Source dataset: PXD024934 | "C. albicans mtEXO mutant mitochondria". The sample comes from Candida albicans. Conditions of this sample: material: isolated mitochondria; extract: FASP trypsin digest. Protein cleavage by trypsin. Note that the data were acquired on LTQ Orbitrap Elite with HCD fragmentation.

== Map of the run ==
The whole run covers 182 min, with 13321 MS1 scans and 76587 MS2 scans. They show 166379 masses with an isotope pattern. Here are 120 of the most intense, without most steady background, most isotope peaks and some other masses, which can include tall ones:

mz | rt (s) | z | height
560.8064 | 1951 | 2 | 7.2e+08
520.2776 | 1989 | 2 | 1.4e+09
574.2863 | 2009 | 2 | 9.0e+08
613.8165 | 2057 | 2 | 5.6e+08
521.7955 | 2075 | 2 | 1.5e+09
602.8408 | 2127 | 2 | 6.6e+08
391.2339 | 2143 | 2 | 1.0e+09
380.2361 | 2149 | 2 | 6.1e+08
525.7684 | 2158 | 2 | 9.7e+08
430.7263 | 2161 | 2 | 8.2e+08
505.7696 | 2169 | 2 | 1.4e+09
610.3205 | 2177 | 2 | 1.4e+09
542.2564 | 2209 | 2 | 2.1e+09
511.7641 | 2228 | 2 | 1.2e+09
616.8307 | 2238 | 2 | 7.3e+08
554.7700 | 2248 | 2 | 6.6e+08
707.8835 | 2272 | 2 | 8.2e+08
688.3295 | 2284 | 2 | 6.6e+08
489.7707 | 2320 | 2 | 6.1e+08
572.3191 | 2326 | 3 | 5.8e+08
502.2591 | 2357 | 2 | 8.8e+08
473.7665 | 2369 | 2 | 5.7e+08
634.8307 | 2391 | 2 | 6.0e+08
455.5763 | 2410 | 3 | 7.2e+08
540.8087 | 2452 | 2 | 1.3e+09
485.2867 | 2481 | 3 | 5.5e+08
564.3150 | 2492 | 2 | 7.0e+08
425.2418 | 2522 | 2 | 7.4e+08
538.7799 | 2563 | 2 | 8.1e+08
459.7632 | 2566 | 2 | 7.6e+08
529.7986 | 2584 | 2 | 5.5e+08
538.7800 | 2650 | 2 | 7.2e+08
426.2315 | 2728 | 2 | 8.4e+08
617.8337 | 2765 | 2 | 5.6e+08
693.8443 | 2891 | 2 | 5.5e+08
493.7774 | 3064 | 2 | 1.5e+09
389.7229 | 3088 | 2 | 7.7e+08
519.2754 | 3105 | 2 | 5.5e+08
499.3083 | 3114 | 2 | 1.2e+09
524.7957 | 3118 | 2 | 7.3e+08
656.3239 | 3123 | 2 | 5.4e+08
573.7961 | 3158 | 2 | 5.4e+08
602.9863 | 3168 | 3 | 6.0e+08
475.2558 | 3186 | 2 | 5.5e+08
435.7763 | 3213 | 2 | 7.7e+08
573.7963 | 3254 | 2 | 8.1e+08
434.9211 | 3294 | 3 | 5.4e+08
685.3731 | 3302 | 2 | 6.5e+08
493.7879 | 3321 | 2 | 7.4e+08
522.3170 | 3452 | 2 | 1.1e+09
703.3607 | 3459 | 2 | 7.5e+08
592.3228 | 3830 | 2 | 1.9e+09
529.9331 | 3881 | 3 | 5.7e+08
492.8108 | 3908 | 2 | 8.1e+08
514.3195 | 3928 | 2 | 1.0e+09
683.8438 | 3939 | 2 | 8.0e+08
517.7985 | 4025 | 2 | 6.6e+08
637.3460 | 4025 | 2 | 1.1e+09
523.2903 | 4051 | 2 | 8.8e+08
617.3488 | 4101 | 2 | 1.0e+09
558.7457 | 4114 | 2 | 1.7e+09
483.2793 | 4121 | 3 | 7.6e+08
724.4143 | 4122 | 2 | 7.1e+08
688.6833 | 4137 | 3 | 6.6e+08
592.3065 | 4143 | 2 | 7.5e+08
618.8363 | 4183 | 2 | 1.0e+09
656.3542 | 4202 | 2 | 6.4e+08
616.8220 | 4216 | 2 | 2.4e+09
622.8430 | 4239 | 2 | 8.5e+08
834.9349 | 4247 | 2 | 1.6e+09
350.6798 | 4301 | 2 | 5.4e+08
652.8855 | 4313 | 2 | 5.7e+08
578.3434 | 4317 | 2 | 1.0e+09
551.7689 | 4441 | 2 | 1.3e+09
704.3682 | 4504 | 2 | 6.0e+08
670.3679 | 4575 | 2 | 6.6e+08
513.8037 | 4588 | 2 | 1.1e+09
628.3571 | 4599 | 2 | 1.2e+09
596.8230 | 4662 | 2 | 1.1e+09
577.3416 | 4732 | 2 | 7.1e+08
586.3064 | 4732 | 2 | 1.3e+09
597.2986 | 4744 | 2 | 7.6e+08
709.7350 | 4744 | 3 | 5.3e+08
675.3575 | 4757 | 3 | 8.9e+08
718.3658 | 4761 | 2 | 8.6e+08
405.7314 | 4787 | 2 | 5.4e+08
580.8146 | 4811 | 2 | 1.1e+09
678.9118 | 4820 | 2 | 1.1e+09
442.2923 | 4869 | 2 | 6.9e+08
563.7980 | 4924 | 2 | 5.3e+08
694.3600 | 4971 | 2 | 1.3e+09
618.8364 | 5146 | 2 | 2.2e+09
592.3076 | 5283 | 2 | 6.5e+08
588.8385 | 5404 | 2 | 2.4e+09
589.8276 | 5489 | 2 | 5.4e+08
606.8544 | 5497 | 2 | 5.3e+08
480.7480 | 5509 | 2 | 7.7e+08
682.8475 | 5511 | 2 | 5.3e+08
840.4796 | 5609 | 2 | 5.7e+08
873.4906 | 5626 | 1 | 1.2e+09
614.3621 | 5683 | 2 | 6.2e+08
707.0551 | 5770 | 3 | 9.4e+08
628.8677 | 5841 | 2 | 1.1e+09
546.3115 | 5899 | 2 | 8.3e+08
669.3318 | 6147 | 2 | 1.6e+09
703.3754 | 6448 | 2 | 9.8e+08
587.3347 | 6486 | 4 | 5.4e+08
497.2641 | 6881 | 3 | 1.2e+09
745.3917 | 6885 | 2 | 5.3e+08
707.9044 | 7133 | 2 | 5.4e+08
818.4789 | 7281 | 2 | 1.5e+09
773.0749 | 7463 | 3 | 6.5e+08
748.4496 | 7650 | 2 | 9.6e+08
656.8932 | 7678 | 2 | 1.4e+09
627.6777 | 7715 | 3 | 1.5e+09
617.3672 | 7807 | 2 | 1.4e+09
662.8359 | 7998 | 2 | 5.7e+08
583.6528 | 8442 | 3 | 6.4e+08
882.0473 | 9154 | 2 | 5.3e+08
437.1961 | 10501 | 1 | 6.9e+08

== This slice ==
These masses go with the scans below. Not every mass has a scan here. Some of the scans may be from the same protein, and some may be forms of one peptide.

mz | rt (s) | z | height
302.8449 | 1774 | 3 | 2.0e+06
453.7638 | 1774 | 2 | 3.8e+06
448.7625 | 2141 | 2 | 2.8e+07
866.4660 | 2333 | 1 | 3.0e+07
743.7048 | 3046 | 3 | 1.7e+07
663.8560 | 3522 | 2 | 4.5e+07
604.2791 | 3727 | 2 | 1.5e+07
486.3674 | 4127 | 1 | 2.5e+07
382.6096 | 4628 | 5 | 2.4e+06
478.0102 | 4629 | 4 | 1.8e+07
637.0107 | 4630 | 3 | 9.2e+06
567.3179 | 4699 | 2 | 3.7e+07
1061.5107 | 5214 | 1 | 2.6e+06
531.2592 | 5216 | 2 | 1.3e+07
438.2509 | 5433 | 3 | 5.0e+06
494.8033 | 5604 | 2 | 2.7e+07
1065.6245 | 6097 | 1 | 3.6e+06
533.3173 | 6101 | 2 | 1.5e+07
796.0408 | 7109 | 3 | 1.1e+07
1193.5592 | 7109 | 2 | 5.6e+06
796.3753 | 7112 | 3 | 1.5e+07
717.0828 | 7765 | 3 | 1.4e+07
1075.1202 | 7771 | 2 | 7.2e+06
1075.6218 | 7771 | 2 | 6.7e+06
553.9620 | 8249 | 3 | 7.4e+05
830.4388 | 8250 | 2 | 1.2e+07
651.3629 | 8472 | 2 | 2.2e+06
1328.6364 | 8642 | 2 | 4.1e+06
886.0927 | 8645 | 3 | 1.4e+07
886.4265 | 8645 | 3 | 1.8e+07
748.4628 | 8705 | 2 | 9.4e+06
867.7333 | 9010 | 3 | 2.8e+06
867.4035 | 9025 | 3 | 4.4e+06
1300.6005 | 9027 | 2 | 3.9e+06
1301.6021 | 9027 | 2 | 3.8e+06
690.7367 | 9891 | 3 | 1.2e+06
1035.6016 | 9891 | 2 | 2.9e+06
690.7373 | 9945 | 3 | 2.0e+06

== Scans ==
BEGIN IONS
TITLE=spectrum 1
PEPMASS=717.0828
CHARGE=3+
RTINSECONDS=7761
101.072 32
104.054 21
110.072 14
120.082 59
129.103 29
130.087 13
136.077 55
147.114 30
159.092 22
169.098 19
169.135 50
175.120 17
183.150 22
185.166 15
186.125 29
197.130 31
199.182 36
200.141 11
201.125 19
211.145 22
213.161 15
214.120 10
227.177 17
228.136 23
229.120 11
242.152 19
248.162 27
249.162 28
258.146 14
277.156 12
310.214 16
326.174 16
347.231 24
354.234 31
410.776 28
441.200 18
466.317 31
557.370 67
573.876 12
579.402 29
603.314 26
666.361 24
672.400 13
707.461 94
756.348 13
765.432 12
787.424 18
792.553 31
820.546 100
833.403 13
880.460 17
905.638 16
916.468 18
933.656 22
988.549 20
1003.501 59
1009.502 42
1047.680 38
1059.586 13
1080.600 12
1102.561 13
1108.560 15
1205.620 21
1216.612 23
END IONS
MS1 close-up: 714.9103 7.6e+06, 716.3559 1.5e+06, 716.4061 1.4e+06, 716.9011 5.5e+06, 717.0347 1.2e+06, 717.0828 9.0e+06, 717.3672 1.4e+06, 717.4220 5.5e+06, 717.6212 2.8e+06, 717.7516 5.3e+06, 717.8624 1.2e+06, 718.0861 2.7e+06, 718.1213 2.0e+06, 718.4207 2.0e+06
Peptide: RPLVLQLINVSEDDPIVTK
Certainty: 99%
Next best: -
Source protein: dynamin GTPase (DNM1, A0A1D8PKC9)
Fragment ions: 820.546 [b7], 707.461 [b6], 557.370 [y5], 1003.501 [y9], 1047.680 [b9], 199.182 [int(LI-CO)], 101.072 [immonium Q], 792.553 [a7], 354.234 [b6^2], 466.317 [b4], 147.114 [y1], 186.125 [int(NV-CO)], 129.103 [y1-H2O], 579.402 [b5], 410.776 [b7^2], 248.162 [y2], 347.231 [y3], 1216.612 [y11], 228.136 [int(IN)], 211.145 [int(PL)], 183.150 [int(PL-CO)], 988.549 [y18-NH3^2], 201.125 [int(VT)], 242.152 [int(LQ)], 916.468 [y8], 787.424 [y7], 441.200 [int(DDPI)], 227.177 [int(LI)], 175.120 [b3-H2O^2], 310.214 [int(PLV)], 326.174 [int(DPI)], 185.166 [int(LV-CO)], 213.161 [int(LV)], 672.400 [y6], 1102.561 [y10], 130.087 [y1-NH3], 573.876 [b10^2], 200.141 [int(IN-CO)], 214.120 [int(NV)]

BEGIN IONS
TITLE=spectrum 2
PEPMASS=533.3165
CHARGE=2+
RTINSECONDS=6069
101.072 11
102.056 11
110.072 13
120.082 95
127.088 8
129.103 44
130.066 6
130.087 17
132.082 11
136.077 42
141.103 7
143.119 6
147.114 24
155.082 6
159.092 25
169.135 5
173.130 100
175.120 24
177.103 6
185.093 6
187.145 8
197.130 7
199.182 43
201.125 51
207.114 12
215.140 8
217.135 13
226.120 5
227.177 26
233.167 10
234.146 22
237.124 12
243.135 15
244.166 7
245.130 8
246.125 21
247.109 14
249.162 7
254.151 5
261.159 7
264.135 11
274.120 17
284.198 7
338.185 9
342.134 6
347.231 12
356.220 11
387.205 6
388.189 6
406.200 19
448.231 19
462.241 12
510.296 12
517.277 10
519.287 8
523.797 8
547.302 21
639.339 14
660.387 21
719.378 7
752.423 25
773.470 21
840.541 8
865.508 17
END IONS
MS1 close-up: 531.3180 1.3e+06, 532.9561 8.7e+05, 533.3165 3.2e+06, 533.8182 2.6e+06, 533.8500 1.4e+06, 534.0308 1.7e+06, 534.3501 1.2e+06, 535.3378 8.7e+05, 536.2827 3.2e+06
Peptide: SLILEYISK
Certainty: 99%
Next best: -
Source protein: dynamin GTPase (DNM1, A0A1D8PKC9)
Fragment ions: 173.130 [a2], 201.125 [b2], 129.103 [y1-H2O], 136.077 [immonium Y], 752.423 [y6], 147.114 [y1], 234.146 [y2], 406.200 [int(LEY)], 130.087 [y1-NH3], 865.508 [y7], 639.339 [y5], 510.296 [y4], 347.231 [y3], 102.056 [immonium E], 356.220 [int(ILE)], 519.287 [int(ILEY)], 388.189 [int(LEY-H2O)]

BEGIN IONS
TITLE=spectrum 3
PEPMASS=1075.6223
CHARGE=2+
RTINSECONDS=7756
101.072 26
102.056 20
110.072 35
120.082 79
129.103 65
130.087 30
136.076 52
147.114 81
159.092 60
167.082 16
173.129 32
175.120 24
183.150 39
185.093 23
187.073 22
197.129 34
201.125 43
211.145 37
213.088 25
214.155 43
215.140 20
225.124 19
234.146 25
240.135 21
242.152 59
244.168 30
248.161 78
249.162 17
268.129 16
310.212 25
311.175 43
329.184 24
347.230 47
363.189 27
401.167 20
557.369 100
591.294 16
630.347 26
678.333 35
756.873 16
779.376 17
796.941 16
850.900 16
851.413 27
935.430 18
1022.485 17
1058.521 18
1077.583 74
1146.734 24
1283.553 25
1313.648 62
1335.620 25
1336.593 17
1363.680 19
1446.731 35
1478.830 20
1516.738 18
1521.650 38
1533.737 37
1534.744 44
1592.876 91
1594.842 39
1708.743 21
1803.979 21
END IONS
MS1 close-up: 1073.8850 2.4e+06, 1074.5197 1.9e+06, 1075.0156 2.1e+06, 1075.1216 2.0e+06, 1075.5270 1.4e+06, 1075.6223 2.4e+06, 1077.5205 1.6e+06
Peptide: RPLVLQLINVSEDDPIVTK via the M+1 peak
Certainty: 75%
Next best: other - 25%
Source protein: dynamin GTPase (DNM1, A0A1D8PKC9), if the peptide is right
Fragment ions: 557.369 [y5], 1592.876 [b14], 147.114 [y1], 248.161 [y2], 129.103 [y1-H2O], 347.230 [y3], 130.087 [y1-NH3], 101.072 [immonium Q], 310.212 [int(PLV)], 1146.734 [b10], 102.056 [immonium E], 796.941 [b14^2]

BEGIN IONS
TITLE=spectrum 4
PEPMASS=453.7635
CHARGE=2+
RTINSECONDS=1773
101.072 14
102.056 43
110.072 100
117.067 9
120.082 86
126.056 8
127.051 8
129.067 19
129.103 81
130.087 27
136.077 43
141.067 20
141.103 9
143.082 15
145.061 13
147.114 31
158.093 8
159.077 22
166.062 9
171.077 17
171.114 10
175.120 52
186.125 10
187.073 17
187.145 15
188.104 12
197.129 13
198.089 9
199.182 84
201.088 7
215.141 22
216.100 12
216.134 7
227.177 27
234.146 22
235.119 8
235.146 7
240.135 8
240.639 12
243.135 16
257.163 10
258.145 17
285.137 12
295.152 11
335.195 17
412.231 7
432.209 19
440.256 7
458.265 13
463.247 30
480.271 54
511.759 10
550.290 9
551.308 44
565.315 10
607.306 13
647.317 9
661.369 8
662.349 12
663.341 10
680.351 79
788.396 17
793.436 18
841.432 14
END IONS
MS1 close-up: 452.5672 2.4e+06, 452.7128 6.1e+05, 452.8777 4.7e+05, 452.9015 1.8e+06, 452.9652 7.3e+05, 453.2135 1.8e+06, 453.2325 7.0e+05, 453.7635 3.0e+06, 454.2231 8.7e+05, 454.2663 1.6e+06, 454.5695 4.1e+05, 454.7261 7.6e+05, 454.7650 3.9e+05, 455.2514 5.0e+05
Peptide: LLEAPAHR
Certainty: 99%
Next best: -
Source protein: dynamin GTPase (DNM1, A0A1D8PKC9)
Fragment ions: 110.072 [immonium H], 199.182 [a2], 680.351 [y6], 480.271 [y4], 175.120 [y1], 551.308 [y5], 102.056 [immonium E], 463.247 [y4-NH3], 227.177 [b2], 793.436 [y7], 240.639 [y4^2], 295.152 [y2-NH3], 240.135 [int(APA)], 158.093 [y1-NH3]

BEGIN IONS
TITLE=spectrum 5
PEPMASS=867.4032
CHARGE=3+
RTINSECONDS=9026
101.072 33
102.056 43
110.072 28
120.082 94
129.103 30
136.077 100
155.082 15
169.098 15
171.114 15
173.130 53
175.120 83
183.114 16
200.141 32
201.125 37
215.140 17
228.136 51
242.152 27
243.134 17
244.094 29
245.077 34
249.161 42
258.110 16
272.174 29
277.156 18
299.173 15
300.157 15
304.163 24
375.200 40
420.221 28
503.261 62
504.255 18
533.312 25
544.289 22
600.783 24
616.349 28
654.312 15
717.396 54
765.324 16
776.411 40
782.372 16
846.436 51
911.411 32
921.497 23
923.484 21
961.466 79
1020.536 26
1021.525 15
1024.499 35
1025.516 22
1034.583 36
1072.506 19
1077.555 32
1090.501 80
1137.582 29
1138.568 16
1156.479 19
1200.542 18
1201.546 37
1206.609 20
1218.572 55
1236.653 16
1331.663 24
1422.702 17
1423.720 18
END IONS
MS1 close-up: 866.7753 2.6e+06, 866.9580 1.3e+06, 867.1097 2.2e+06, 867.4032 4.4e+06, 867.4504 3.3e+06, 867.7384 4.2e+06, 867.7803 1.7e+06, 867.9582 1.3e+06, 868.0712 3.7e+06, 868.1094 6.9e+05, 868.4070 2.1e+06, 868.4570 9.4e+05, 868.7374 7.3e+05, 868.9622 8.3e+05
Peptide: LYNENMFDELLQEDETIQAER
Certainty: 99%
Next best: -
Source protein: dynamin GTPase (DNM1, A0A1D8PKC9)
Fragment ions: 136.077 [immonium Y], 120.082 [immonium F], 175.120 [y1], 1090.501 [y9], 961.466 [y8], 503.261 [y4], 1218.572 [y10], 717.396 [y6], 846.436 [y7], 102.056 [immonium E], 249.161 [a2], 375.200 [y3], 1201.546 [y10-NH3], 245.077 [int(DE)], 101.072 [immonium Q], 244.094 [int(NE)], 616.349 [y5], 242.152 [int(LQ)], 600.783 [y10-H2O^2], 1331.663 [y11], 304.163 [y2], 1072.506 [y9-H2O], 1156.479 [b9], 277.156 [b2], 1200.542 [y10-H2O], 215.140 [int(TI)], 243.134 [int(EL)], 258.110 [int(QE)], 765.324 [b6], 300.157 [y5-NH3^2]

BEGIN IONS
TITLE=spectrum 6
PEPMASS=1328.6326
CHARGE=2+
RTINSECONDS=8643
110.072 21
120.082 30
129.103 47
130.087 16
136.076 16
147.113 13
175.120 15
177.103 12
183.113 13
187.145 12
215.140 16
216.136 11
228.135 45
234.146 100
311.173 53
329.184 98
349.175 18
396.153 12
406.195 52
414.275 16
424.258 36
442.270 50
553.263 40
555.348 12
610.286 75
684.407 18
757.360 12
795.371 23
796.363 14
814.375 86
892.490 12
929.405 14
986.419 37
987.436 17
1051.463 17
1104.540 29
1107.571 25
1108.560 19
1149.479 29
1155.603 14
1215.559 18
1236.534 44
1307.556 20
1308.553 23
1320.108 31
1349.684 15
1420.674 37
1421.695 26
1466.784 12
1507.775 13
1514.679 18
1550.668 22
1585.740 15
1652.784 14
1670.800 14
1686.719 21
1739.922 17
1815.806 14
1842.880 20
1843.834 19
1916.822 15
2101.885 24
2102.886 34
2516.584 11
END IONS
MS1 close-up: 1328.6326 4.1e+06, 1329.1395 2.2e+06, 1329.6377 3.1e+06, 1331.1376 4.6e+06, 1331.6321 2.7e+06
Peptide: LNTLIGQTEHELASYGDGFGFGDSK
Certainty: 99%
Next best: -
Source protein: dynamin GTPase (DNM1, A0A1D8PKC9)
Fragment ions: 234.146 [y2], 329.184 [b3], 814.375 [y8], 610.286 [y6], 311.173 [b3-H2O], 406.195 [y4], 442.270 [b4], 129.103 [y1-H2O], 228.135 [b2], 1236.534 [y12], 553.263 [y5], 986.419 [y10], 424.258 [b4-H2O], 2102.886 [y20 13C], 1320.108 [precursor-NH3^2], 120.082 [immonium F], 1149.479 [y11], 1107.571 [b10], 2101.885 [y20], 1308.553 [y13 13C], 110.072 [immonium H], 1686.719 [y16], 1307.556 [y13], 1842.880 [b17], 349.175 [y3], 1051.463 [y20^2], 215.140 [int(TL)], 414.275 [a4], 130.087 [y1-NH3], 136.076 [immonium Y], 1349.684 [b12], 1916.822 [y18], 929.405 [y9], 1815.806 [y17], 796.363 [y8-H2O], 147.113 [y1], 1507.775 [b14], 757.360 [y7], 555.348 [b5], 396.153 [int(EHE)], 187.145 [int(TL-CO)], 216.136 [y2-H2O]

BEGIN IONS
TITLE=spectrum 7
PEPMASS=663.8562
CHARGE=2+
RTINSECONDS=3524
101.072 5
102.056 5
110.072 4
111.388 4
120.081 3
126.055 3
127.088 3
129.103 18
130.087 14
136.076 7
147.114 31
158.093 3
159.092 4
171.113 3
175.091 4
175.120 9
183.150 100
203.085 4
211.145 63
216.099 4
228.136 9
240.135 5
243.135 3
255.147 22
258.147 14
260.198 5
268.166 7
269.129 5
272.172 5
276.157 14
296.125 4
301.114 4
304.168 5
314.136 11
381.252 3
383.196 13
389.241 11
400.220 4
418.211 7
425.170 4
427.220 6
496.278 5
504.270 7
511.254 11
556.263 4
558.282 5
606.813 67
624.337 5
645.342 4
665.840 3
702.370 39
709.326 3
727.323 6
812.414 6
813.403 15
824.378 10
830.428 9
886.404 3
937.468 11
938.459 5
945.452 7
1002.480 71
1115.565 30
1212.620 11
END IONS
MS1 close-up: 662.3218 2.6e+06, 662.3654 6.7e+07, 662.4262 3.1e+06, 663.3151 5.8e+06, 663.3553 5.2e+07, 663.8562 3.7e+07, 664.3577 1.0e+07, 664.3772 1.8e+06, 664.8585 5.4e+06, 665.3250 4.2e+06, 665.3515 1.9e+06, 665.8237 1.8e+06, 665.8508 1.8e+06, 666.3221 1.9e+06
Peptide: IPIGDQPTDIEK via the M+1 peak
Certainty: 99%
Next best: -
Source protein: dynamin GTPase (DNM1, A0A1D8PKC9)
Fragment ions: 183.150 [a2], 1002.480 [y9], 606.813 [y11^2], 211.145 [b2], 702.370 [y6], 147.114 [y1], 1115.565 [y10], 129.103 [y1-H2O], 813.403 [y7-NH3], 258.147 [y2-H2O], 130.087 [y1-NH3], 276.157 [y2], 383.196 [int(PIGD)], 314.136 [int(PTD)], 511.254 [int(PIGDQ)], 937.468 [b9], 1212.620 [y11], 389.241 [y3], 830.428 [y7], 504.270 [y4], 268.166 [int(PIG)], 945.452 [y8], 812.414 [y7-H2O], 427.220 [int(PTDI)], 101.072 [immonium Q], 624.337 [b6], 102.056 [immonium E], 496.278 [b5], 558.282 [y10^2], 556.263 [int(PTDIE)], 301.114 [int(GDQ)], 296.125 [int(PTD-H2O)], 381.252 [b4], 243.135 [int(IE)], 171.113 [int(IG)]

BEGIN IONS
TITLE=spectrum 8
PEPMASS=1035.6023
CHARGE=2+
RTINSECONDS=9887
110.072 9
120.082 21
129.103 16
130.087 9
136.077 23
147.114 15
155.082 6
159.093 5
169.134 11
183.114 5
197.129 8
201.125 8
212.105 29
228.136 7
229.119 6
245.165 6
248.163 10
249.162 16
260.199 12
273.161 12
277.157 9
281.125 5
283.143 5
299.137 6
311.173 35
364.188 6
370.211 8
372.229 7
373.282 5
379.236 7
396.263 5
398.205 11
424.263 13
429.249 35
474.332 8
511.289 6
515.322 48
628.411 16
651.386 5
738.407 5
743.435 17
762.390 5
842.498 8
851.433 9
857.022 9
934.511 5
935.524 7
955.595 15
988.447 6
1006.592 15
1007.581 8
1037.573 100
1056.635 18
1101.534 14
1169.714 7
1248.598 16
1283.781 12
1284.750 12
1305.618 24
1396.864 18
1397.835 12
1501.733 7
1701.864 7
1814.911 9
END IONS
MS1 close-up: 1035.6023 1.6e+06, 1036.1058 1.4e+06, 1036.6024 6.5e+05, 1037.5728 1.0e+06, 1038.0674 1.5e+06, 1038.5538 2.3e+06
Peptide: IYSPNVLNLTLVDLPGLTK
Certainty: 99%
Next best: -
Source protein: dynamin GTPase (DNM1, A0A1D8PKC9)
Fragment ions: 515.322 [y5], 311.173 [int(PNV)], 136.077 [immonium Y], 1056.635 [y10], 1396.864 [y13], 743.435 [y7], 129.103 [y1-H2O], 628.411 [y6], 249.162 [a2], 147.114 [y1], 955.595 [y9], 1283.781 [y12], 398.205 [int(SPNV)], 248.163 [y2], 277.157 [b2], 130.087 [y1-NH3], 842.498 [y8], 1169.714 [y11], 299.137 [int(SPN)], 364.188 [b3], 281.125 [int(SPN-H2O)], 651.386 [int(PNVLNL)]

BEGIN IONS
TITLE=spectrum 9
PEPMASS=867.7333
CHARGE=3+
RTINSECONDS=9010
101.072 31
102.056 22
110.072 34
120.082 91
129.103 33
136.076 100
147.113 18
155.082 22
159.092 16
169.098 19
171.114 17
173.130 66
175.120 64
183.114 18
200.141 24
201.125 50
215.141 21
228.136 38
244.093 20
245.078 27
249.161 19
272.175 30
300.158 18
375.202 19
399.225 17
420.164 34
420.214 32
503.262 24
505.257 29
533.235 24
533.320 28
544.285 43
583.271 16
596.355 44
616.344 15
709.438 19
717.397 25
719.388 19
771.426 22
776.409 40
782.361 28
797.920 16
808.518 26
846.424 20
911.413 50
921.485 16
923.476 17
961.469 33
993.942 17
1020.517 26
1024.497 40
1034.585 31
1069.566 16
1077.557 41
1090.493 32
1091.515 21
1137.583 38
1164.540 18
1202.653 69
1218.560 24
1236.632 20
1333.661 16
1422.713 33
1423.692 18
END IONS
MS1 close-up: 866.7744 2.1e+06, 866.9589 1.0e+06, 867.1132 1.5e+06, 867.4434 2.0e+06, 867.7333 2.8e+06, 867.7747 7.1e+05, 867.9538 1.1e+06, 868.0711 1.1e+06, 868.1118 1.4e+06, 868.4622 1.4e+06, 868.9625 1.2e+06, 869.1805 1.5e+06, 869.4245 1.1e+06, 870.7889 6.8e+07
Peptide: LYNEN(deam)MFDELLQEDETIQAER
Certainty: 40%
Next best: LYN(deam)ENMFDELLQEDETIQAER - 30%; LYNENMFDELLQEDETIQAER via the M+1 peak - 20%
A deamidated peptide is hard to tell from a heavier isotope of the unmodified one.
Source protein: dynamin GTPase (DNM1, A0A1D8PKC9)
Fragment ions for the leading candidate: 136.076 [immonium Y], 120.082 [immonium F], 175.120 [y1], 961.469 [y8], 1090.493 [y9], 101.072 [immonium Q], 717.397 [y6], 503.262 [y4], 1218.560 [y10], 102.056 [immonium E], 846.424 [y7], 375.202 [y3], 249.161 [a2], 300.158 [y5-NH3^2], 616.344 [y5]

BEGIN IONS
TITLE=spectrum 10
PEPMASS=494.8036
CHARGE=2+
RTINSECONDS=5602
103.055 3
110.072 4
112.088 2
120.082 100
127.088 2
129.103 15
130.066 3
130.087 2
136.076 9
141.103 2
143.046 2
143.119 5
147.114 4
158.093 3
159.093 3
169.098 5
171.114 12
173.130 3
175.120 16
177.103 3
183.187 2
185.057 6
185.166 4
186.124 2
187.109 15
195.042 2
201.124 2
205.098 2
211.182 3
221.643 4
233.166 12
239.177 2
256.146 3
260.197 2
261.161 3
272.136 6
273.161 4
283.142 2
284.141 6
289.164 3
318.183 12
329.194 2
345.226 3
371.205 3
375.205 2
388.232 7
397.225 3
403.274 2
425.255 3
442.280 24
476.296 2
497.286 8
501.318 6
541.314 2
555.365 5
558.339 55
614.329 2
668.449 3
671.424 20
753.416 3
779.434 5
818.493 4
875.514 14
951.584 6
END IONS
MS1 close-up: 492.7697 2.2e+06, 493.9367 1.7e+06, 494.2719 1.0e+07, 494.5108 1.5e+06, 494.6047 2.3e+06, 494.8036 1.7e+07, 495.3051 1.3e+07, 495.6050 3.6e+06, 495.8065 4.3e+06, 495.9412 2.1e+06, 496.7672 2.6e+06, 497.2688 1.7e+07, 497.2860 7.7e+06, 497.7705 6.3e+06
Peptide: LGFIGIVNR
Certainty: 99%
Next best: -
Source protein: dynamin GTPase (DNM1, A0A1D8PKC9)
Fragment ions: 120.082 [immonium F], 558.339 [y5], 671.424 [y6], 175.120 [y1], 875.514 [y8], 318.183 [b3], 171.114 [b2], 233.166 [int(FI-CO)], 388.232 [y3], 272.136 [y2-NH3], 501.318 [y4], 143.119 [a2], 818.493 [y7], 158.093 [y1-NH3], 371.205 [y3-NH3], 289.164 [y2], 261.161 [int(FI)], 177.103 [int(GF-CO)], 541.314 [y5-NH3], 375.205 [int(GFIG)], 205.098 [int(GF)], 112.088 [immonium R-NH3]

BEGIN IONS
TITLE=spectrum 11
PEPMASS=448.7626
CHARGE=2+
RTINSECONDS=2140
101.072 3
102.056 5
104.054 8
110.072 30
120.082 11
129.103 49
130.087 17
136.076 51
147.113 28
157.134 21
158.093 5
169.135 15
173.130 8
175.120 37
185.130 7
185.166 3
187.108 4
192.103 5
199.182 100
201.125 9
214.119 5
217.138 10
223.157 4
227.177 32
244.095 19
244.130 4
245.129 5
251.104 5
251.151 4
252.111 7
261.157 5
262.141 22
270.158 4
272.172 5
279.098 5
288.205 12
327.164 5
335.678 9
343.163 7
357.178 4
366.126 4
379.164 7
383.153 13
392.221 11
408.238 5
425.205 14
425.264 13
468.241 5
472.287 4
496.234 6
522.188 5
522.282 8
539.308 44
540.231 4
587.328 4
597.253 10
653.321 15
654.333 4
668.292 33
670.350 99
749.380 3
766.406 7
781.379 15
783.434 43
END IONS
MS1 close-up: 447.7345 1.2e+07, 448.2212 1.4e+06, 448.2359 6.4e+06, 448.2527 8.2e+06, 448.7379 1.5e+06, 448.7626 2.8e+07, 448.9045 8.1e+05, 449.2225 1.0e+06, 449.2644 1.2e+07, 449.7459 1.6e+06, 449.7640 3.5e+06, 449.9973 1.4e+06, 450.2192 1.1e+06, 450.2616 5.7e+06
Peptide: ILMNHIR
Certainty: 99%
Next best: -
Source protein: dynamin GTPase (DNM1, A0A1D8PKC9)
Fragment ions: 199.182 [a2], 670.350 [y5], 539.308 [y4], 783.434 [y6], 175.120 [y1], 227.177 [b2], 110.072 [immonium H], 653.321 [y5-NH3], 425.264 [y3], 383.153 [int(MNH)], 288.205 [y2], 392.221 [y6^2], 335.678 [y5^2], 522.282 [y4-NH3], 104.054 [immonium M], 252.111 [int(NH)], 766.406 [y6-NH3], 496.234 [int(LMNH)], 408.238 [y3-NH3], 158.093 [y1-NH3], 327.164 [y5-NH3^2], 223.157 [int(HI-CO)], 270.158 [y4^2], 251.151 [int(HI)]

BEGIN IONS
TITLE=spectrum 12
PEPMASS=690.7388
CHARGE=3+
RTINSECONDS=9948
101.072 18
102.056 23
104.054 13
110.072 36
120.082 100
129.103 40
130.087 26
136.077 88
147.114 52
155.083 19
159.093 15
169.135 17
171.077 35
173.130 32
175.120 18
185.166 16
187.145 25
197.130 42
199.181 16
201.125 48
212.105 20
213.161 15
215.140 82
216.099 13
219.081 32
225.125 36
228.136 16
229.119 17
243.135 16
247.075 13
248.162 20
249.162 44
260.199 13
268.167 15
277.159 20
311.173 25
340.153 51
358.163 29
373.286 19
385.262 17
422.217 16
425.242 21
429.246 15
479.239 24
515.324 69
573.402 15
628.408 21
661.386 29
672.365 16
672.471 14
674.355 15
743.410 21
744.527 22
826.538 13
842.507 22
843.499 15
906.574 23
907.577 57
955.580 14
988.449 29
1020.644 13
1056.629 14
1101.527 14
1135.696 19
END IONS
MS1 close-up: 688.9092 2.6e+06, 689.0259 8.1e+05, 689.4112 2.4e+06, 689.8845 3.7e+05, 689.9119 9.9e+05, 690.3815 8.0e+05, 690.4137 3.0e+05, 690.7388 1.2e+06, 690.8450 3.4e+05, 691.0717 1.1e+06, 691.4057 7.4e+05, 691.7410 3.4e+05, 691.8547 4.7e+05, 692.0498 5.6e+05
The same neutral mass as scan 8, in a different charge state. Shared peaks include that scan's b2, y1, y2, y5, y6, y8, y9 and y10.
Peptide: IYSPNVLNLTLVDLPGLTK
Certainty: 99%
Next best: -
Source protein: dynamin GTPase (DNM1, A0A1D8PKC9)
Fragment ions: 136.077 [immonium Y], 515.324 [y5], 147.114 [y1], 201.125 [y4-NH3^2], 249.162 [a2], 129.103 [y1-H2O], 130.087 [y1-NH3], 311.173 [int(PNV)], 842.507 [y8], 628.408 [y6], 425.242 [int(VDLP)], 277.159 [b2], 248.162 [y2], 268.167 [int(LPG)], 674.355 [b6], 955.580 [y9], 1056.629 [y10]

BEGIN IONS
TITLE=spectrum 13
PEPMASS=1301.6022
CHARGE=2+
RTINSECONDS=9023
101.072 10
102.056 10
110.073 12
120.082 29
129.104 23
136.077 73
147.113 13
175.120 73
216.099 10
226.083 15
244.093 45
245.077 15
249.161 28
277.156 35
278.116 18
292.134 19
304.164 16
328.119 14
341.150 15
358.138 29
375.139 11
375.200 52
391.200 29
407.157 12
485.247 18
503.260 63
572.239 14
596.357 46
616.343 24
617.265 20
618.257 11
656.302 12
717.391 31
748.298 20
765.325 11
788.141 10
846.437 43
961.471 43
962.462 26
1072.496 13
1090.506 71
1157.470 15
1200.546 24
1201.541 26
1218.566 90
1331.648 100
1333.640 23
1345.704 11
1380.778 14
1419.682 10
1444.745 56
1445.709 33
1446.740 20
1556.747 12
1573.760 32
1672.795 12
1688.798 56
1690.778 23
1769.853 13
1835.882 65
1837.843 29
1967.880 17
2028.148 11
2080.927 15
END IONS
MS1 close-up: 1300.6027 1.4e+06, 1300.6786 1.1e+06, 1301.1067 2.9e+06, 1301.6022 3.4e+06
Peptide: LYNENMFDELLQEDETIQAER via the M+2 peak
Certainty: 99%
Next best: -
Source protein: dynamin GTPase (DNM1, A0A1D8PKC9)
Fragment ions: 1331.648 [y11], 1218.566 [y10], 175.120 [y1], 136.077 [immonium Y], 1090.506 [y9], 1835.882 [y15], 503.260 [y4], 1688.798 [y14], 1444.745 [y12], 375.200 [y3], 244.093 [int(NE)], 961.471 [y8], 846.437 [y7], 277.156 [b2], 1573.760 [y13], 717.391 [y6], 358.138 [int(NEN)], 391.200 [b3], 120.082 [immonium F], 249.161 [a2], 1201.541 [y10-NH3], 616.343 [y5], 1200.546 [y10-H2O], 748.298 [b6-NH3], 617.265 [b5-NH3], 278.116 [int(YN)], 485.247 [y4-H2O], 304.164 [y2], 226.083 [int(NE-H2O)], 2080.927 [y17], 245.077 [int(DE)], 1072.496 [y9-H2O], 407.157 [int(YNE)], 1556.747 [y13-NH3], 765.325 [b6], 102.056 [immonium E], 216.099 [int(NE-CO)], 101.072 [immonium Q]

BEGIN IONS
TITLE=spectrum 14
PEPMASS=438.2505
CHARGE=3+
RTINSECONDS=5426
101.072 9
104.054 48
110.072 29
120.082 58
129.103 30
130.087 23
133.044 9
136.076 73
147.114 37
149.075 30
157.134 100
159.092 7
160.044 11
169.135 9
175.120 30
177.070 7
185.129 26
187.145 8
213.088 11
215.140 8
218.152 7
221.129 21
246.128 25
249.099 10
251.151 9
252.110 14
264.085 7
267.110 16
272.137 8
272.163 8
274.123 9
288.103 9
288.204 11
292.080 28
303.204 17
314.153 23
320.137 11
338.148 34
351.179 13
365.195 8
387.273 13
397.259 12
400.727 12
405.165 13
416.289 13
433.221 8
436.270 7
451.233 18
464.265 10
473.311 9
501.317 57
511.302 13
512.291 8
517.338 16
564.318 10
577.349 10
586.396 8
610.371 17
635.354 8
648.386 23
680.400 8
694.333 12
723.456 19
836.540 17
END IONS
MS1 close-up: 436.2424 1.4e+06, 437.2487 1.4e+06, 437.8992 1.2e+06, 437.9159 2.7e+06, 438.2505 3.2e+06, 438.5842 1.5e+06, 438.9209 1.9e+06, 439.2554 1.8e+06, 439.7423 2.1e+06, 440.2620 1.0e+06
Peptide: AIMC(cam)LLVNHIK via the M+1 peak
Certainty: 99%
Next best: -
Source protein: dynamin GTPase (DNM1, A0A1D8PKC9)
Fragment ions: 157.134 [a2], 104.054 [immonium M], 147.114 [y1], 129.103 [y1-H2O], 110.072 [immonium H], 185.129 [b2], 130.087 [y1-NH3], 723.456 [y6], 836.540 [y7], 610.371 [y5], 351.179 [int(VNH)], 405.165 [int(IMC(cam))], 511.302 [y4], 397.259 [y3], 464.265 [int(LVNH)], 133.044 [immonium C(cam)], 365.195 [int(NHI)]

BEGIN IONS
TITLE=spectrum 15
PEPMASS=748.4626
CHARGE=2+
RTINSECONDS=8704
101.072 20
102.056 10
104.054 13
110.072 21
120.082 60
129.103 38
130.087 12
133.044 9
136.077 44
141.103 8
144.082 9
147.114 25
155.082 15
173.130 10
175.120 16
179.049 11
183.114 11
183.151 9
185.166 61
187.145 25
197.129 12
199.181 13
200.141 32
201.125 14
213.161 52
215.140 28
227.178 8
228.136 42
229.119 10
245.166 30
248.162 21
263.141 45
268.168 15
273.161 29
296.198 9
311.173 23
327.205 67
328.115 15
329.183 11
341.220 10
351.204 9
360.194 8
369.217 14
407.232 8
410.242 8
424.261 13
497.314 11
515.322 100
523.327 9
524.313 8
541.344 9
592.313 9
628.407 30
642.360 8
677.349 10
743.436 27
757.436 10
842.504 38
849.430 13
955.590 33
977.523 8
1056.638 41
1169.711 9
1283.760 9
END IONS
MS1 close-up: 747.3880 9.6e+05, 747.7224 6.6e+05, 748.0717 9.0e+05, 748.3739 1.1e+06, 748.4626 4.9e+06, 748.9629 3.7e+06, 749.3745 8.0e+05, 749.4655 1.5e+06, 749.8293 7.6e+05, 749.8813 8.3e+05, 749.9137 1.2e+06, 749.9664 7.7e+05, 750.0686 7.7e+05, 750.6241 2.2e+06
Relative to scan 8, the neutral mass is about 574.28 Da lighter. Shared peaks include that scan's y2, y5, y6, y7, y8, y9, y10 and y12.
Peptide: VLNLTLVDLPGLTK
Certainty: 99%
Next best: -
Source protein: dynamin GTPase (DNM1, A0A1D8PKC9)
Fragment ions: 515.322 [y5], 327.205 [b3], 185.166 [a2], 213.161 [b2], 228.136 [int(LN)], 1056.638 [y10], 842.504 [y8], 129.103 [y1-H2O], 955.590 [y9], 200.141 [int(LN-CO)], 628.407 [y6], 215.140 [int(LT)], 743.436 [y7], 147.114 [y1], 187.145 [int(LT-CO)], 311.173 [int(NLT-H2O)], 248.162 [y2], 155.082 [int(PG)], 268.168 [int(LPG)], 369.217 [int(PGLT)], 201.125 [int(DL-CO)], 197.129 [int(LT-H2O)], 130.087 [y1-NH3], 497.314 [y5-H2O], 329.183 [int(NLT)], 229.119 [int(DL)], 341.220 [int(LNL)], 1283.760 [y12], 523.327 [b5-H2O], 524.313 [b5-NH3]

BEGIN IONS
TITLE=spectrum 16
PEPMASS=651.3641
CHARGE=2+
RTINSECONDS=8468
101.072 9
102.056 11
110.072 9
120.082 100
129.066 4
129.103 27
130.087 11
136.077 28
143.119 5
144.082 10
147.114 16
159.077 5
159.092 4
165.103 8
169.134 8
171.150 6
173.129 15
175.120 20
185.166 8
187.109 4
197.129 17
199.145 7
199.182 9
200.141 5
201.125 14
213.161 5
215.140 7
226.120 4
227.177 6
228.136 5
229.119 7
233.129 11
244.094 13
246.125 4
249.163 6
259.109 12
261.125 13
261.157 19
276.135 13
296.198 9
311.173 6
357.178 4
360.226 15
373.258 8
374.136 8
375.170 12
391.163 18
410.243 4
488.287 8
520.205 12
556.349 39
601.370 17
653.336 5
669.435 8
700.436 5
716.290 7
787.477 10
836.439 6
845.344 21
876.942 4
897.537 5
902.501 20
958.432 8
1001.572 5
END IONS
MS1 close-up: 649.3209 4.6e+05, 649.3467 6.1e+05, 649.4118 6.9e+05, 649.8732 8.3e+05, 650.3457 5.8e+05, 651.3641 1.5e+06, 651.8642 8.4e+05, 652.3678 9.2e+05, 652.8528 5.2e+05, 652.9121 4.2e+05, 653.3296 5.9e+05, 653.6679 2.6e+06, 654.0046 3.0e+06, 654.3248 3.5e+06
Peptide: (ac)-SFQDLIPVVNK
Certainty: 99%
Next best: -
Source protein: dynamin GTPase (DNM1, A0A1D8PKC9)
Fragment ions: 120.082 [immonium F], 556.349 [y5], 129.103 [y1-H2O], 261.157 [y2], 391.163 [int(FQD)], 147.114 [y1], 360.226 [y3], 520.205 [b4], 259.109 [b2-H2O], 102.056 [a1], 130.087 [y1-NH3], 296.198 [int(PVV)], 101.072 [immonium Q], 669.435 [y6], 897.537 [y8], 410.243 [int(PVVN)], 357.178 [int(QDL)]

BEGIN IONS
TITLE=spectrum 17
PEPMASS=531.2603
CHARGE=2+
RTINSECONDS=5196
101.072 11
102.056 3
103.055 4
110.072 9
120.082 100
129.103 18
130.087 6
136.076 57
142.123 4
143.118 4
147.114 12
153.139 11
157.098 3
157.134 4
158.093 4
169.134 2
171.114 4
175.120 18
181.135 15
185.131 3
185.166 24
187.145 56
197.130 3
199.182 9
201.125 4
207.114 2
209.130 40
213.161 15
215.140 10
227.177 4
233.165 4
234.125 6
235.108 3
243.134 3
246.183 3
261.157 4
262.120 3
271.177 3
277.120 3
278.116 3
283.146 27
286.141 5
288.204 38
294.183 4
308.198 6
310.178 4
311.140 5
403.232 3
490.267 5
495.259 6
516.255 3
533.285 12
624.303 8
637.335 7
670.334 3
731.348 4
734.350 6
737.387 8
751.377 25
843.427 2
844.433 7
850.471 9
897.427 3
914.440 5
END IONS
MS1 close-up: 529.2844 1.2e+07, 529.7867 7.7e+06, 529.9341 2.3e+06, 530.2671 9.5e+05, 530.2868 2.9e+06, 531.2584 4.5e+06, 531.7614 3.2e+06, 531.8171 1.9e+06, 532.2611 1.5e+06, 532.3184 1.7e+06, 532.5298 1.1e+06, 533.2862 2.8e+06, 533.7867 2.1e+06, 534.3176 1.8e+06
Peptide: FYNFSDIR
Certainty: 99%
Next best: -
Source protein: dynamin GTPase (DNM1, A0A1D8PKC9)
Fragment ions: 120.082 [immonium F], 136.076 [immonium Y], 288.204 [y2], 283.146 [a2], 751.377 [y6], 175.120 [y1], 637.335 [y5], 234.125 [int(NF-CO)], 734.350 [y6-NH3], 914.440 [y7], 490.267 [y4], 311.140 [b2], 158.093 [y1-NH3], 235.108 [int(FS)], 271.177 [y2-NH3], 278.116 [int(YN)], 262.120 [int(NF)], 403.232 [y3], 207.114 [int(FS-CO)]
Probably mixed in: VLLIESNFK/2 at m/z 531.82, with 147.114 [y1], 213.161 [b2], 294.183 [y2], 495.259 [y4], 624.303 [y5], 737.387 [y6], 850.471 [y7]

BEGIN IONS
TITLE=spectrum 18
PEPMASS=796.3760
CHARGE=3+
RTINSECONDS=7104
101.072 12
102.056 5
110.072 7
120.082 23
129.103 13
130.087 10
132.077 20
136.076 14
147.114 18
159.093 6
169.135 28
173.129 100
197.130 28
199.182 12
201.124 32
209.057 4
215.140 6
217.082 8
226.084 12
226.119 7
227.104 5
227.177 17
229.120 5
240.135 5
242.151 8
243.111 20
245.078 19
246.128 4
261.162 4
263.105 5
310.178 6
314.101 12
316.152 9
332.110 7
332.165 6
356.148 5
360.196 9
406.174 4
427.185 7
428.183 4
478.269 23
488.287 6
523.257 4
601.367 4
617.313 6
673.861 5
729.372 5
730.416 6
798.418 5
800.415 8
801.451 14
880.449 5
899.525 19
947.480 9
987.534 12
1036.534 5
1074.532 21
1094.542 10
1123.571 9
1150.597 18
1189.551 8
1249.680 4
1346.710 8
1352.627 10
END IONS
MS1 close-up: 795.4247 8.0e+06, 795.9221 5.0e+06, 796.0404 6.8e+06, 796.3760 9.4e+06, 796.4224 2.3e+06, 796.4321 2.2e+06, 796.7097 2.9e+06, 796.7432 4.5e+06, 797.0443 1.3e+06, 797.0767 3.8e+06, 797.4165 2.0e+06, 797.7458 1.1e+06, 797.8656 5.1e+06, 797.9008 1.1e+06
Peptide: SLDESLFDEQQFFANHPAYK via the M+1 peak
Certainty: 90%
Next best: -
Source protein: dynamin GTPase (DNM1, A0A1D8PKC9)
Fragment ions: 173.129 [a2], 201.124 [b2], 120.082 [immonium F], 478.269 [y4], 147.114 [y1], 136.076 [immonium Y], 129.103 [y1-H2O], 101.072 [immonium Q], 314.101 [int(DES-H2O)], 1094.542 [y9], 130.087 [y1-NH3], 316.152 [b3], 947.480 [y8], 800.415 [y7], 332.110 [int(DES)], 110.072 [immonium H], 427.185 [b4-H2O], 332.165 [int(PAY)], 310.178 [y2], 729.372 [y6], 102.056 [immonium E]

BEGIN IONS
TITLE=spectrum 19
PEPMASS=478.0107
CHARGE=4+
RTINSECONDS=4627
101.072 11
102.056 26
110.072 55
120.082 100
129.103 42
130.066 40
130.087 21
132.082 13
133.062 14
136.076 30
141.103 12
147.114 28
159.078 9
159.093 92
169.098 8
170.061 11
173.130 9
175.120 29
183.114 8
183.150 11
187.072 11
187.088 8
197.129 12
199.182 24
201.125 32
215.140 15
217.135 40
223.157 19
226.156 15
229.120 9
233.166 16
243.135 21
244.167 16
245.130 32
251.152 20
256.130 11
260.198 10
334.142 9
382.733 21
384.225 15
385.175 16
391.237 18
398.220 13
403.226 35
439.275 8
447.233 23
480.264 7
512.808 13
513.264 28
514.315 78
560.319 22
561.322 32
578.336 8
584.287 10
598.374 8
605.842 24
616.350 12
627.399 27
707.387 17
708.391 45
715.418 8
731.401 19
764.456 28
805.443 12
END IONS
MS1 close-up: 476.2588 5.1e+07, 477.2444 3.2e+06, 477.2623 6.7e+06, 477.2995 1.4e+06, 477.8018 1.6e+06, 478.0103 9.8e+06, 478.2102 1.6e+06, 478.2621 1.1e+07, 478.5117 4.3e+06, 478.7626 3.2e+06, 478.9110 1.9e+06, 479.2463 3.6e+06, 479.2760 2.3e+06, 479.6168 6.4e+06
Peptide: KPSAEWGEFLHIPNKR
Certainty: 99%
Next best: -
Source protein: dynamin GTPase (DNM1, A0A1D8PKC9)
Fragment ions: 120.082 [immonium F], 159.093 [immonium W], 514.315 [y4], 110.072 [immonium H], 175.120 [y1], 513.264 [b5], 764.456 [y6], 627.399 [y5], 102.056 [immonium E], 605.842 [y10^2], 382.733 [y6^2], 385.175 [int(PSAE)], 226.156 [b2], 384.225 [b4], 398.220 [int(FLH)], 512.808 [y8^2], 256.130 [int(PSA)], 334.142 [int(GEF)], 439.275 [y7^2]

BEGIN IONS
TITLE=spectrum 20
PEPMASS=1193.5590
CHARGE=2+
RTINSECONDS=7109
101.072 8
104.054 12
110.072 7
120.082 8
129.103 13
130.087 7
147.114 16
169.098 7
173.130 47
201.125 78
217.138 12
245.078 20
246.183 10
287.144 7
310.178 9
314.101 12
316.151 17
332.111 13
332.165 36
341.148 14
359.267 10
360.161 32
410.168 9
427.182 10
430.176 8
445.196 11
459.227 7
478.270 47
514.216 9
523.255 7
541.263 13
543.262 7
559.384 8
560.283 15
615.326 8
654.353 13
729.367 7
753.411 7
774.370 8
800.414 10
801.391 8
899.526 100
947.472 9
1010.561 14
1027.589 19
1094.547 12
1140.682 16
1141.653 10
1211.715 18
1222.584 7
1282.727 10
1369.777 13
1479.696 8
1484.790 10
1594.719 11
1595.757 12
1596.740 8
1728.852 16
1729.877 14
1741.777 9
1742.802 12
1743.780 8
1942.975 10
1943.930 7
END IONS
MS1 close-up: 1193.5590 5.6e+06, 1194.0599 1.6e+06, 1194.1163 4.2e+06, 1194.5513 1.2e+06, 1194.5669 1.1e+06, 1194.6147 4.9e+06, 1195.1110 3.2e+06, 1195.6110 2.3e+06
Peptide: SLDESLFDEQQFFANHPAYK
Certainty: 99%
Next best: -
Source protein: dynamin GTPase (DNM1, A0A1D8PKC9)
Fragment ions: 201.125 [b2], 478.270 [y4], 173.130 [a2], 316.151 [b3], 147.114 [y1], 129.103 [y1-H2O], 332.111 [int(DES)], 1094.547 [y9], 314.101 [int(DES-H2O)], 1594.719 [y13], 445.196 [b4], 800.414 [y7], 427.182 [b4-H2O], 947.472 [y8], 1741.777 [y14], 310.178 [y2], 514.216 [b5-H2O], 101.072 [immonium Q], 615.326 [y5], 120.082 [immonium F], 774.370 [b7-H2O], 1479.696 [y12], 729.367 [y6], 110.072 [immonium H], 1222.584 [y10], 130.087 [y1-NH3]
Probably mixed in: TVMIDVDEDSAALQPENSIIVK/2 at m/z 1194.11, with 246.183 [y2], 332.165 [b3], 359.267 [y3], 559.384 [y5], 899.526 [y8], 1369.777 [y13], 1484.790 [y14], 1942.975 [y18]

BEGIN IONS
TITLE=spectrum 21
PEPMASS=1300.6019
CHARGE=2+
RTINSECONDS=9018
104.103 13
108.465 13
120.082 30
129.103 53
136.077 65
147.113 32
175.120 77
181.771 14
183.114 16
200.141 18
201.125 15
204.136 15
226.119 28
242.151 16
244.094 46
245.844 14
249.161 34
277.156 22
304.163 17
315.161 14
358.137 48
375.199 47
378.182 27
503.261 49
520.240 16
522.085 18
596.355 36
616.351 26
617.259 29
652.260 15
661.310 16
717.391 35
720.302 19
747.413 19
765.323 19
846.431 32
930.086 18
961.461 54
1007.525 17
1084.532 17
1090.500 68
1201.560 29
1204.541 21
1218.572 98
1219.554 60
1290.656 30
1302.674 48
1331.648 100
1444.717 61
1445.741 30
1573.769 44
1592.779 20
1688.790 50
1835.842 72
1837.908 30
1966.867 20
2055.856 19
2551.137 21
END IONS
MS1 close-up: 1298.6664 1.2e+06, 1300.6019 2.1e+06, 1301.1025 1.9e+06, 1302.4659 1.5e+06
The same neutral mass as scan 5, at another charge and at about the same time. The peaks in common include that scan's y4, y5, y6, y7, y8, y9, y10 and y11.
Peptide: LYNENMFDELLQEDETIQAER
Certainty: 99%
Next best: -
Source protein: dynamin GTPase (DNM1, A0A1D8PKC9)
Fragment ions: 1331.648 [y11], 1218.572 [y10], 175.120 [y1], 1835.842 [y15], 1090.500 [y9], 136.077 [immonium Y], 1444.717 [y12], 961.461 [y8], 1688.790 [y14], 503.261 [y4], 358.137 [int(NEN)], 375.199 [y3], 244.094 [int(NE)], 1573.769 [y13], 717.391 [y6], 249.161 [a2], 846.431 [y7], 120.082 [immonium F], 617.259 [b5-NH3], 616.351 [y5], 277.156 [b2], 765.323 [b6], 304.163 [y2], 242.151 [int(LQ)], 520.240 [b4]

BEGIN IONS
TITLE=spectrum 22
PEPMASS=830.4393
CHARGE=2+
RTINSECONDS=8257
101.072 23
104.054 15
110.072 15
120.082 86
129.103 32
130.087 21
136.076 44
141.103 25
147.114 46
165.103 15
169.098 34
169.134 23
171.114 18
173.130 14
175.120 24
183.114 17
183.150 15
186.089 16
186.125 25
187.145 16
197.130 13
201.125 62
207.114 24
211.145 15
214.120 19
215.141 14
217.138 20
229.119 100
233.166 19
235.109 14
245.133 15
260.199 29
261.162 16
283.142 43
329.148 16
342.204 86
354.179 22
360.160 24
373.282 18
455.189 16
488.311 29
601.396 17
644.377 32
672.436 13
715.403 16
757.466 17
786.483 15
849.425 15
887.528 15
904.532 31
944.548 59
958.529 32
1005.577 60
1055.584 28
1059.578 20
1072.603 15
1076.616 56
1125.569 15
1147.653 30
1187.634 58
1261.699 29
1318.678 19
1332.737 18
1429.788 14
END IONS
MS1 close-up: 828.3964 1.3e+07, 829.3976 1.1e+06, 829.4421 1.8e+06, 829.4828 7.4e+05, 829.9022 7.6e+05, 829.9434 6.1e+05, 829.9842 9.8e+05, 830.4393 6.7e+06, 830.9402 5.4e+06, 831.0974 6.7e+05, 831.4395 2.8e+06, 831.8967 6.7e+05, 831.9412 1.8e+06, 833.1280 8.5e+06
Peptide: LDLMDQGTNALDILK
Certainty: 99%
Next best: -
Source protein: dynamin GTPase (DNM1, A0A1D8PKC9)
Fragment ions: 229.119 [b2], 342.204 [b3], 201.125 [a2], 944.548 [y9], 1187.634 [y11], 147.114 [y1], 129.103 [y1-H2O], 260.199 [y2], 488.311 [y4], 1055.584 [y10-NH3], 360.160 [int(DLM)], 101.072 [immonium Q], 130.087 [y1-NH3], 1318.678 [y12], 373.282 [y3], 601.396 [y5], 104.054 [immonium M], 786.483 [y7], 1072.603 [y10], 887.528 [y8], 672.436 [y6]

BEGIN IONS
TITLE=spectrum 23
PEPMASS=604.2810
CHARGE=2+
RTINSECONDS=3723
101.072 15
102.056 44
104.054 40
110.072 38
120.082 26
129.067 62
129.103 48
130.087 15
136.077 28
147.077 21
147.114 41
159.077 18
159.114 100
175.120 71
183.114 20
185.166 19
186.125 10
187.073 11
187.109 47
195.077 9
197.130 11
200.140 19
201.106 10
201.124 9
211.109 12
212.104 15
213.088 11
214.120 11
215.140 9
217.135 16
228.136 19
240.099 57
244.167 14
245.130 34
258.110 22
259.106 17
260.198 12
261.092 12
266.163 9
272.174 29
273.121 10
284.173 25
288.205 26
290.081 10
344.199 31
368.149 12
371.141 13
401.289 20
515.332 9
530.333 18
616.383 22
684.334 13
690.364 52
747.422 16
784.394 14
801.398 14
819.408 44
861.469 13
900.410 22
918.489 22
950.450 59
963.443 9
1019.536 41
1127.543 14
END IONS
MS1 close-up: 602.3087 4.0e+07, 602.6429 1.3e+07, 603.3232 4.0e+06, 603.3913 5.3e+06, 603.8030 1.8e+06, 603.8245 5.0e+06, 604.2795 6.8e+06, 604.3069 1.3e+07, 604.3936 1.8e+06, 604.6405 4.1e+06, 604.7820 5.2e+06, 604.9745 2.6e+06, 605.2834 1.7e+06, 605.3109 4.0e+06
Peptide: EQMEC(cam)ELIR
Certainty: 99%
Next best: -
Source protein: dynamin GTPase (DNM1, A0A1D8PKC9)
Fragment ions: 175.120 [y1], 950.450 [y7], 240.099 [b2-H2O], 690.364 [y5], 819.408 [y6], 102.056 [a1], 104.054 [immonium M], 288.205 [y2], 258.110 [b2], 401.289 [y3], 530.333 [y4], 101.072 [immonium Q], 801.398 [y6-H2O], 371.141 [b3-H2O]

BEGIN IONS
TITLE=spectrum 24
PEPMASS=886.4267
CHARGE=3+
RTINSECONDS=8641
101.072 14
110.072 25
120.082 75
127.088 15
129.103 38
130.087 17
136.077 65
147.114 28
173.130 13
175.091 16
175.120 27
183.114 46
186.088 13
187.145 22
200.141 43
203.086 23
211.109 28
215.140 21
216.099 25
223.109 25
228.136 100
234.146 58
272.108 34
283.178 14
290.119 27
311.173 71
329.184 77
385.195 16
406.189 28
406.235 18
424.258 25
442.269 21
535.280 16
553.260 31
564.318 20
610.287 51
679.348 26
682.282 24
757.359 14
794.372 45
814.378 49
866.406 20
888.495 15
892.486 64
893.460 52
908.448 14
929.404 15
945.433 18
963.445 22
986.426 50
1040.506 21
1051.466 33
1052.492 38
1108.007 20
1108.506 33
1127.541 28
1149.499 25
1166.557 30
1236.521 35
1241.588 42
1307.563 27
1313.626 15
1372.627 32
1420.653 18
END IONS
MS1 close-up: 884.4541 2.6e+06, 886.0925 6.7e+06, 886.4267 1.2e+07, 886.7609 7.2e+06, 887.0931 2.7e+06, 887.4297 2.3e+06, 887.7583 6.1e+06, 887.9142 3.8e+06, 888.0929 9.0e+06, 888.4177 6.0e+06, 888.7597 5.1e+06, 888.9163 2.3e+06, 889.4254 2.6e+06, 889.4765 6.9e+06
Peptide: LNTLIGQTEHELASYGDGFGFGDSK via the M+1 peak
Certainty: 99%
Next best: -
Source protein: dynamin GTPase (DNM1, A0A1D8PKC9)
Fragment ions: 228.136 [b2], 329.184 [b3], 120.082 [immonium F], 311.173 [b3-H2O], 136.077 [immonium Y], 234.146 [y2], 610.287 [y6], 986.426 [y10], 814.378 [y8], 200.141 [a2], 129.103 [y1-H2O], 1236.521 [y12], 1108.506 [y21^2 13C], 1051.466 [y20^2], 553.260 [y5], 147.114 [y1], 211.109 [b2-NH3], 1307.563 [y13], 110.072 [immonium H], 216.099 [int(NT)], 1149.499 [y11], 424.258 [b4-H2O], 187.145 [int(TL-CO)], 215.140 [int(TL)], 442.269 [b4], 1108.007 [y21^2], 1420.653 [y14], 130.087 [y1-NH3], 175.091 [y3^2], 929.404 [y9], 101.072 [immonium Q], 757.359 [y7], 186.088 [int(GQ)]

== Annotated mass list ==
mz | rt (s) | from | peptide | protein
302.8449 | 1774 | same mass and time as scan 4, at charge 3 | LLEAPAHR | DNM1
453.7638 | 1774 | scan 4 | LLEAPAHR | DNM1
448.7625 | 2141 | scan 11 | ILMNHIR | DNM1
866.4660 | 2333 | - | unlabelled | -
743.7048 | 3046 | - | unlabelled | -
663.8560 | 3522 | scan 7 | IPIGDQPTDIEK via the M+1 peak | DNM1
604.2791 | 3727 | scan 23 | EQMEC(cam)ELIR | DNM1
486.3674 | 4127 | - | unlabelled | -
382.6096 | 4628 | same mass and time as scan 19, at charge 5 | KPSAEWGEFLHIPNKR | DNM1
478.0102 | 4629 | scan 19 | KPSAEWGEFLHIPNKR | DNM1
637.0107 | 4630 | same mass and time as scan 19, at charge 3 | KPSAEWGEFLHIPNKR | DNM1
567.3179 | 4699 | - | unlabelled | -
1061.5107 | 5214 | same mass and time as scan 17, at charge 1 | FYNFSDIR | DNM1
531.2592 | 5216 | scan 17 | FYNFSDIR | DNM1
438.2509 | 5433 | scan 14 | AIMC(cam)LLVNHIK via the M+1 peak | DNM1
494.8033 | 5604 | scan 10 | LGFIGIVNR | DNM1
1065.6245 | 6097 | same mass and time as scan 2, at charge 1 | SLILEYISK | DNM1
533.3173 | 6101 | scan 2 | SLILEYISK | DNM1
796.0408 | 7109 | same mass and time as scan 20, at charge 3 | SLDESLFDEQQFFANHPAYK | DNM1
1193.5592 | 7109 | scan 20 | SLDESLFDEQQFFANHPAYK | DNM1
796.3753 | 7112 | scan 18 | SLDESLFDEQQFFANHPAYK via the M+1 peak | DNM1
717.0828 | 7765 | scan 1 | RPLVLQLINVSEDDPIVTK | DNM1
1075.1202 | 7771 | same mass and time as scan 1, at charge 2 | RPLVLQLINVSEDDPIVTK | DNM1
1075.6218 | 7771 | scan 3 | RPLVLQLINVSEDDPIVTK via the M+1 peak (uncertain) | DNM1, if the peptide is right
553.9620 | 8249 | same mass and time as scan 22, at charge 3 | LDLMDQGTNALDILK | DNM1
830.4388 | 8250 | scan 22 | LDLMDQGTNALDILK | DNM1
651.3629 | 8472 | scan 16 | (ac)-SFQDLIPVVNK | DNM1
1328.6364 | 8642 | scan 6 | LNTLIGQTEHELASYGDGFGFGDSK | DNM1
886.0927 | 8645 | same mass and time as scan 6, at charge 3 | LNTLIGQTEHELASYGDGFGFGDSK | DNM1
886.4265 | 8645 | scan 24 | LNTLIGQTEHELASYGDGFGFGDSK via the M+1 peak | DNM1
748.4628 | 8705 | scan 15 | VLNLTLVDLPGLTK | DNM1
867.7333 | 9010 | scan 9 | LYNEN(deam)MFDELLQEDETIQAER (uncertain) | DNM1
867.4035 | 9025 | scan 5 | LYNENMFDELLQEDETIQAER | DNM1
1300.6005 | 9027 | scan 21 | LYNENMFDELLQEDETIQAER | DNM1
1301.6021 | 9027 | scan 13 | LYNENMFDELLQEDETIQAER via the M+2 peak | DNM1
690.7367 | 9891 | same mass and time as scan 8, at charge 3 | IYSPNVLNLTLVDLPGLTK | DNM1
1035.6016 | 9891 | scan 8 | IYSPNVLNLTLVDLPGLTK | DNM1
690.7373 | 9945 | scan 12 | IYSPNVLNLTLVDLPGLTK | DNM1

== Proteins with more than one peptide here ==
- Scans 1, 2, 4, 5, 6, 7, 8, 9, 10, 11, 12, 13, 14, 15, 16, 17, 18, 19, 20, 21, 22, 23 and 24: 17 peptides of dynamin GTPase (DNM1, A0A1D8PKC9). These scans cover residues 2-12, 63-81, 122-145, 171-201, 205-213, 254-268, 276-284, 294-313, 331-337, 347-371, 469-476, 775-783, 804-814 and 825-845 of its 866 residues. Scan 3 may belong here too.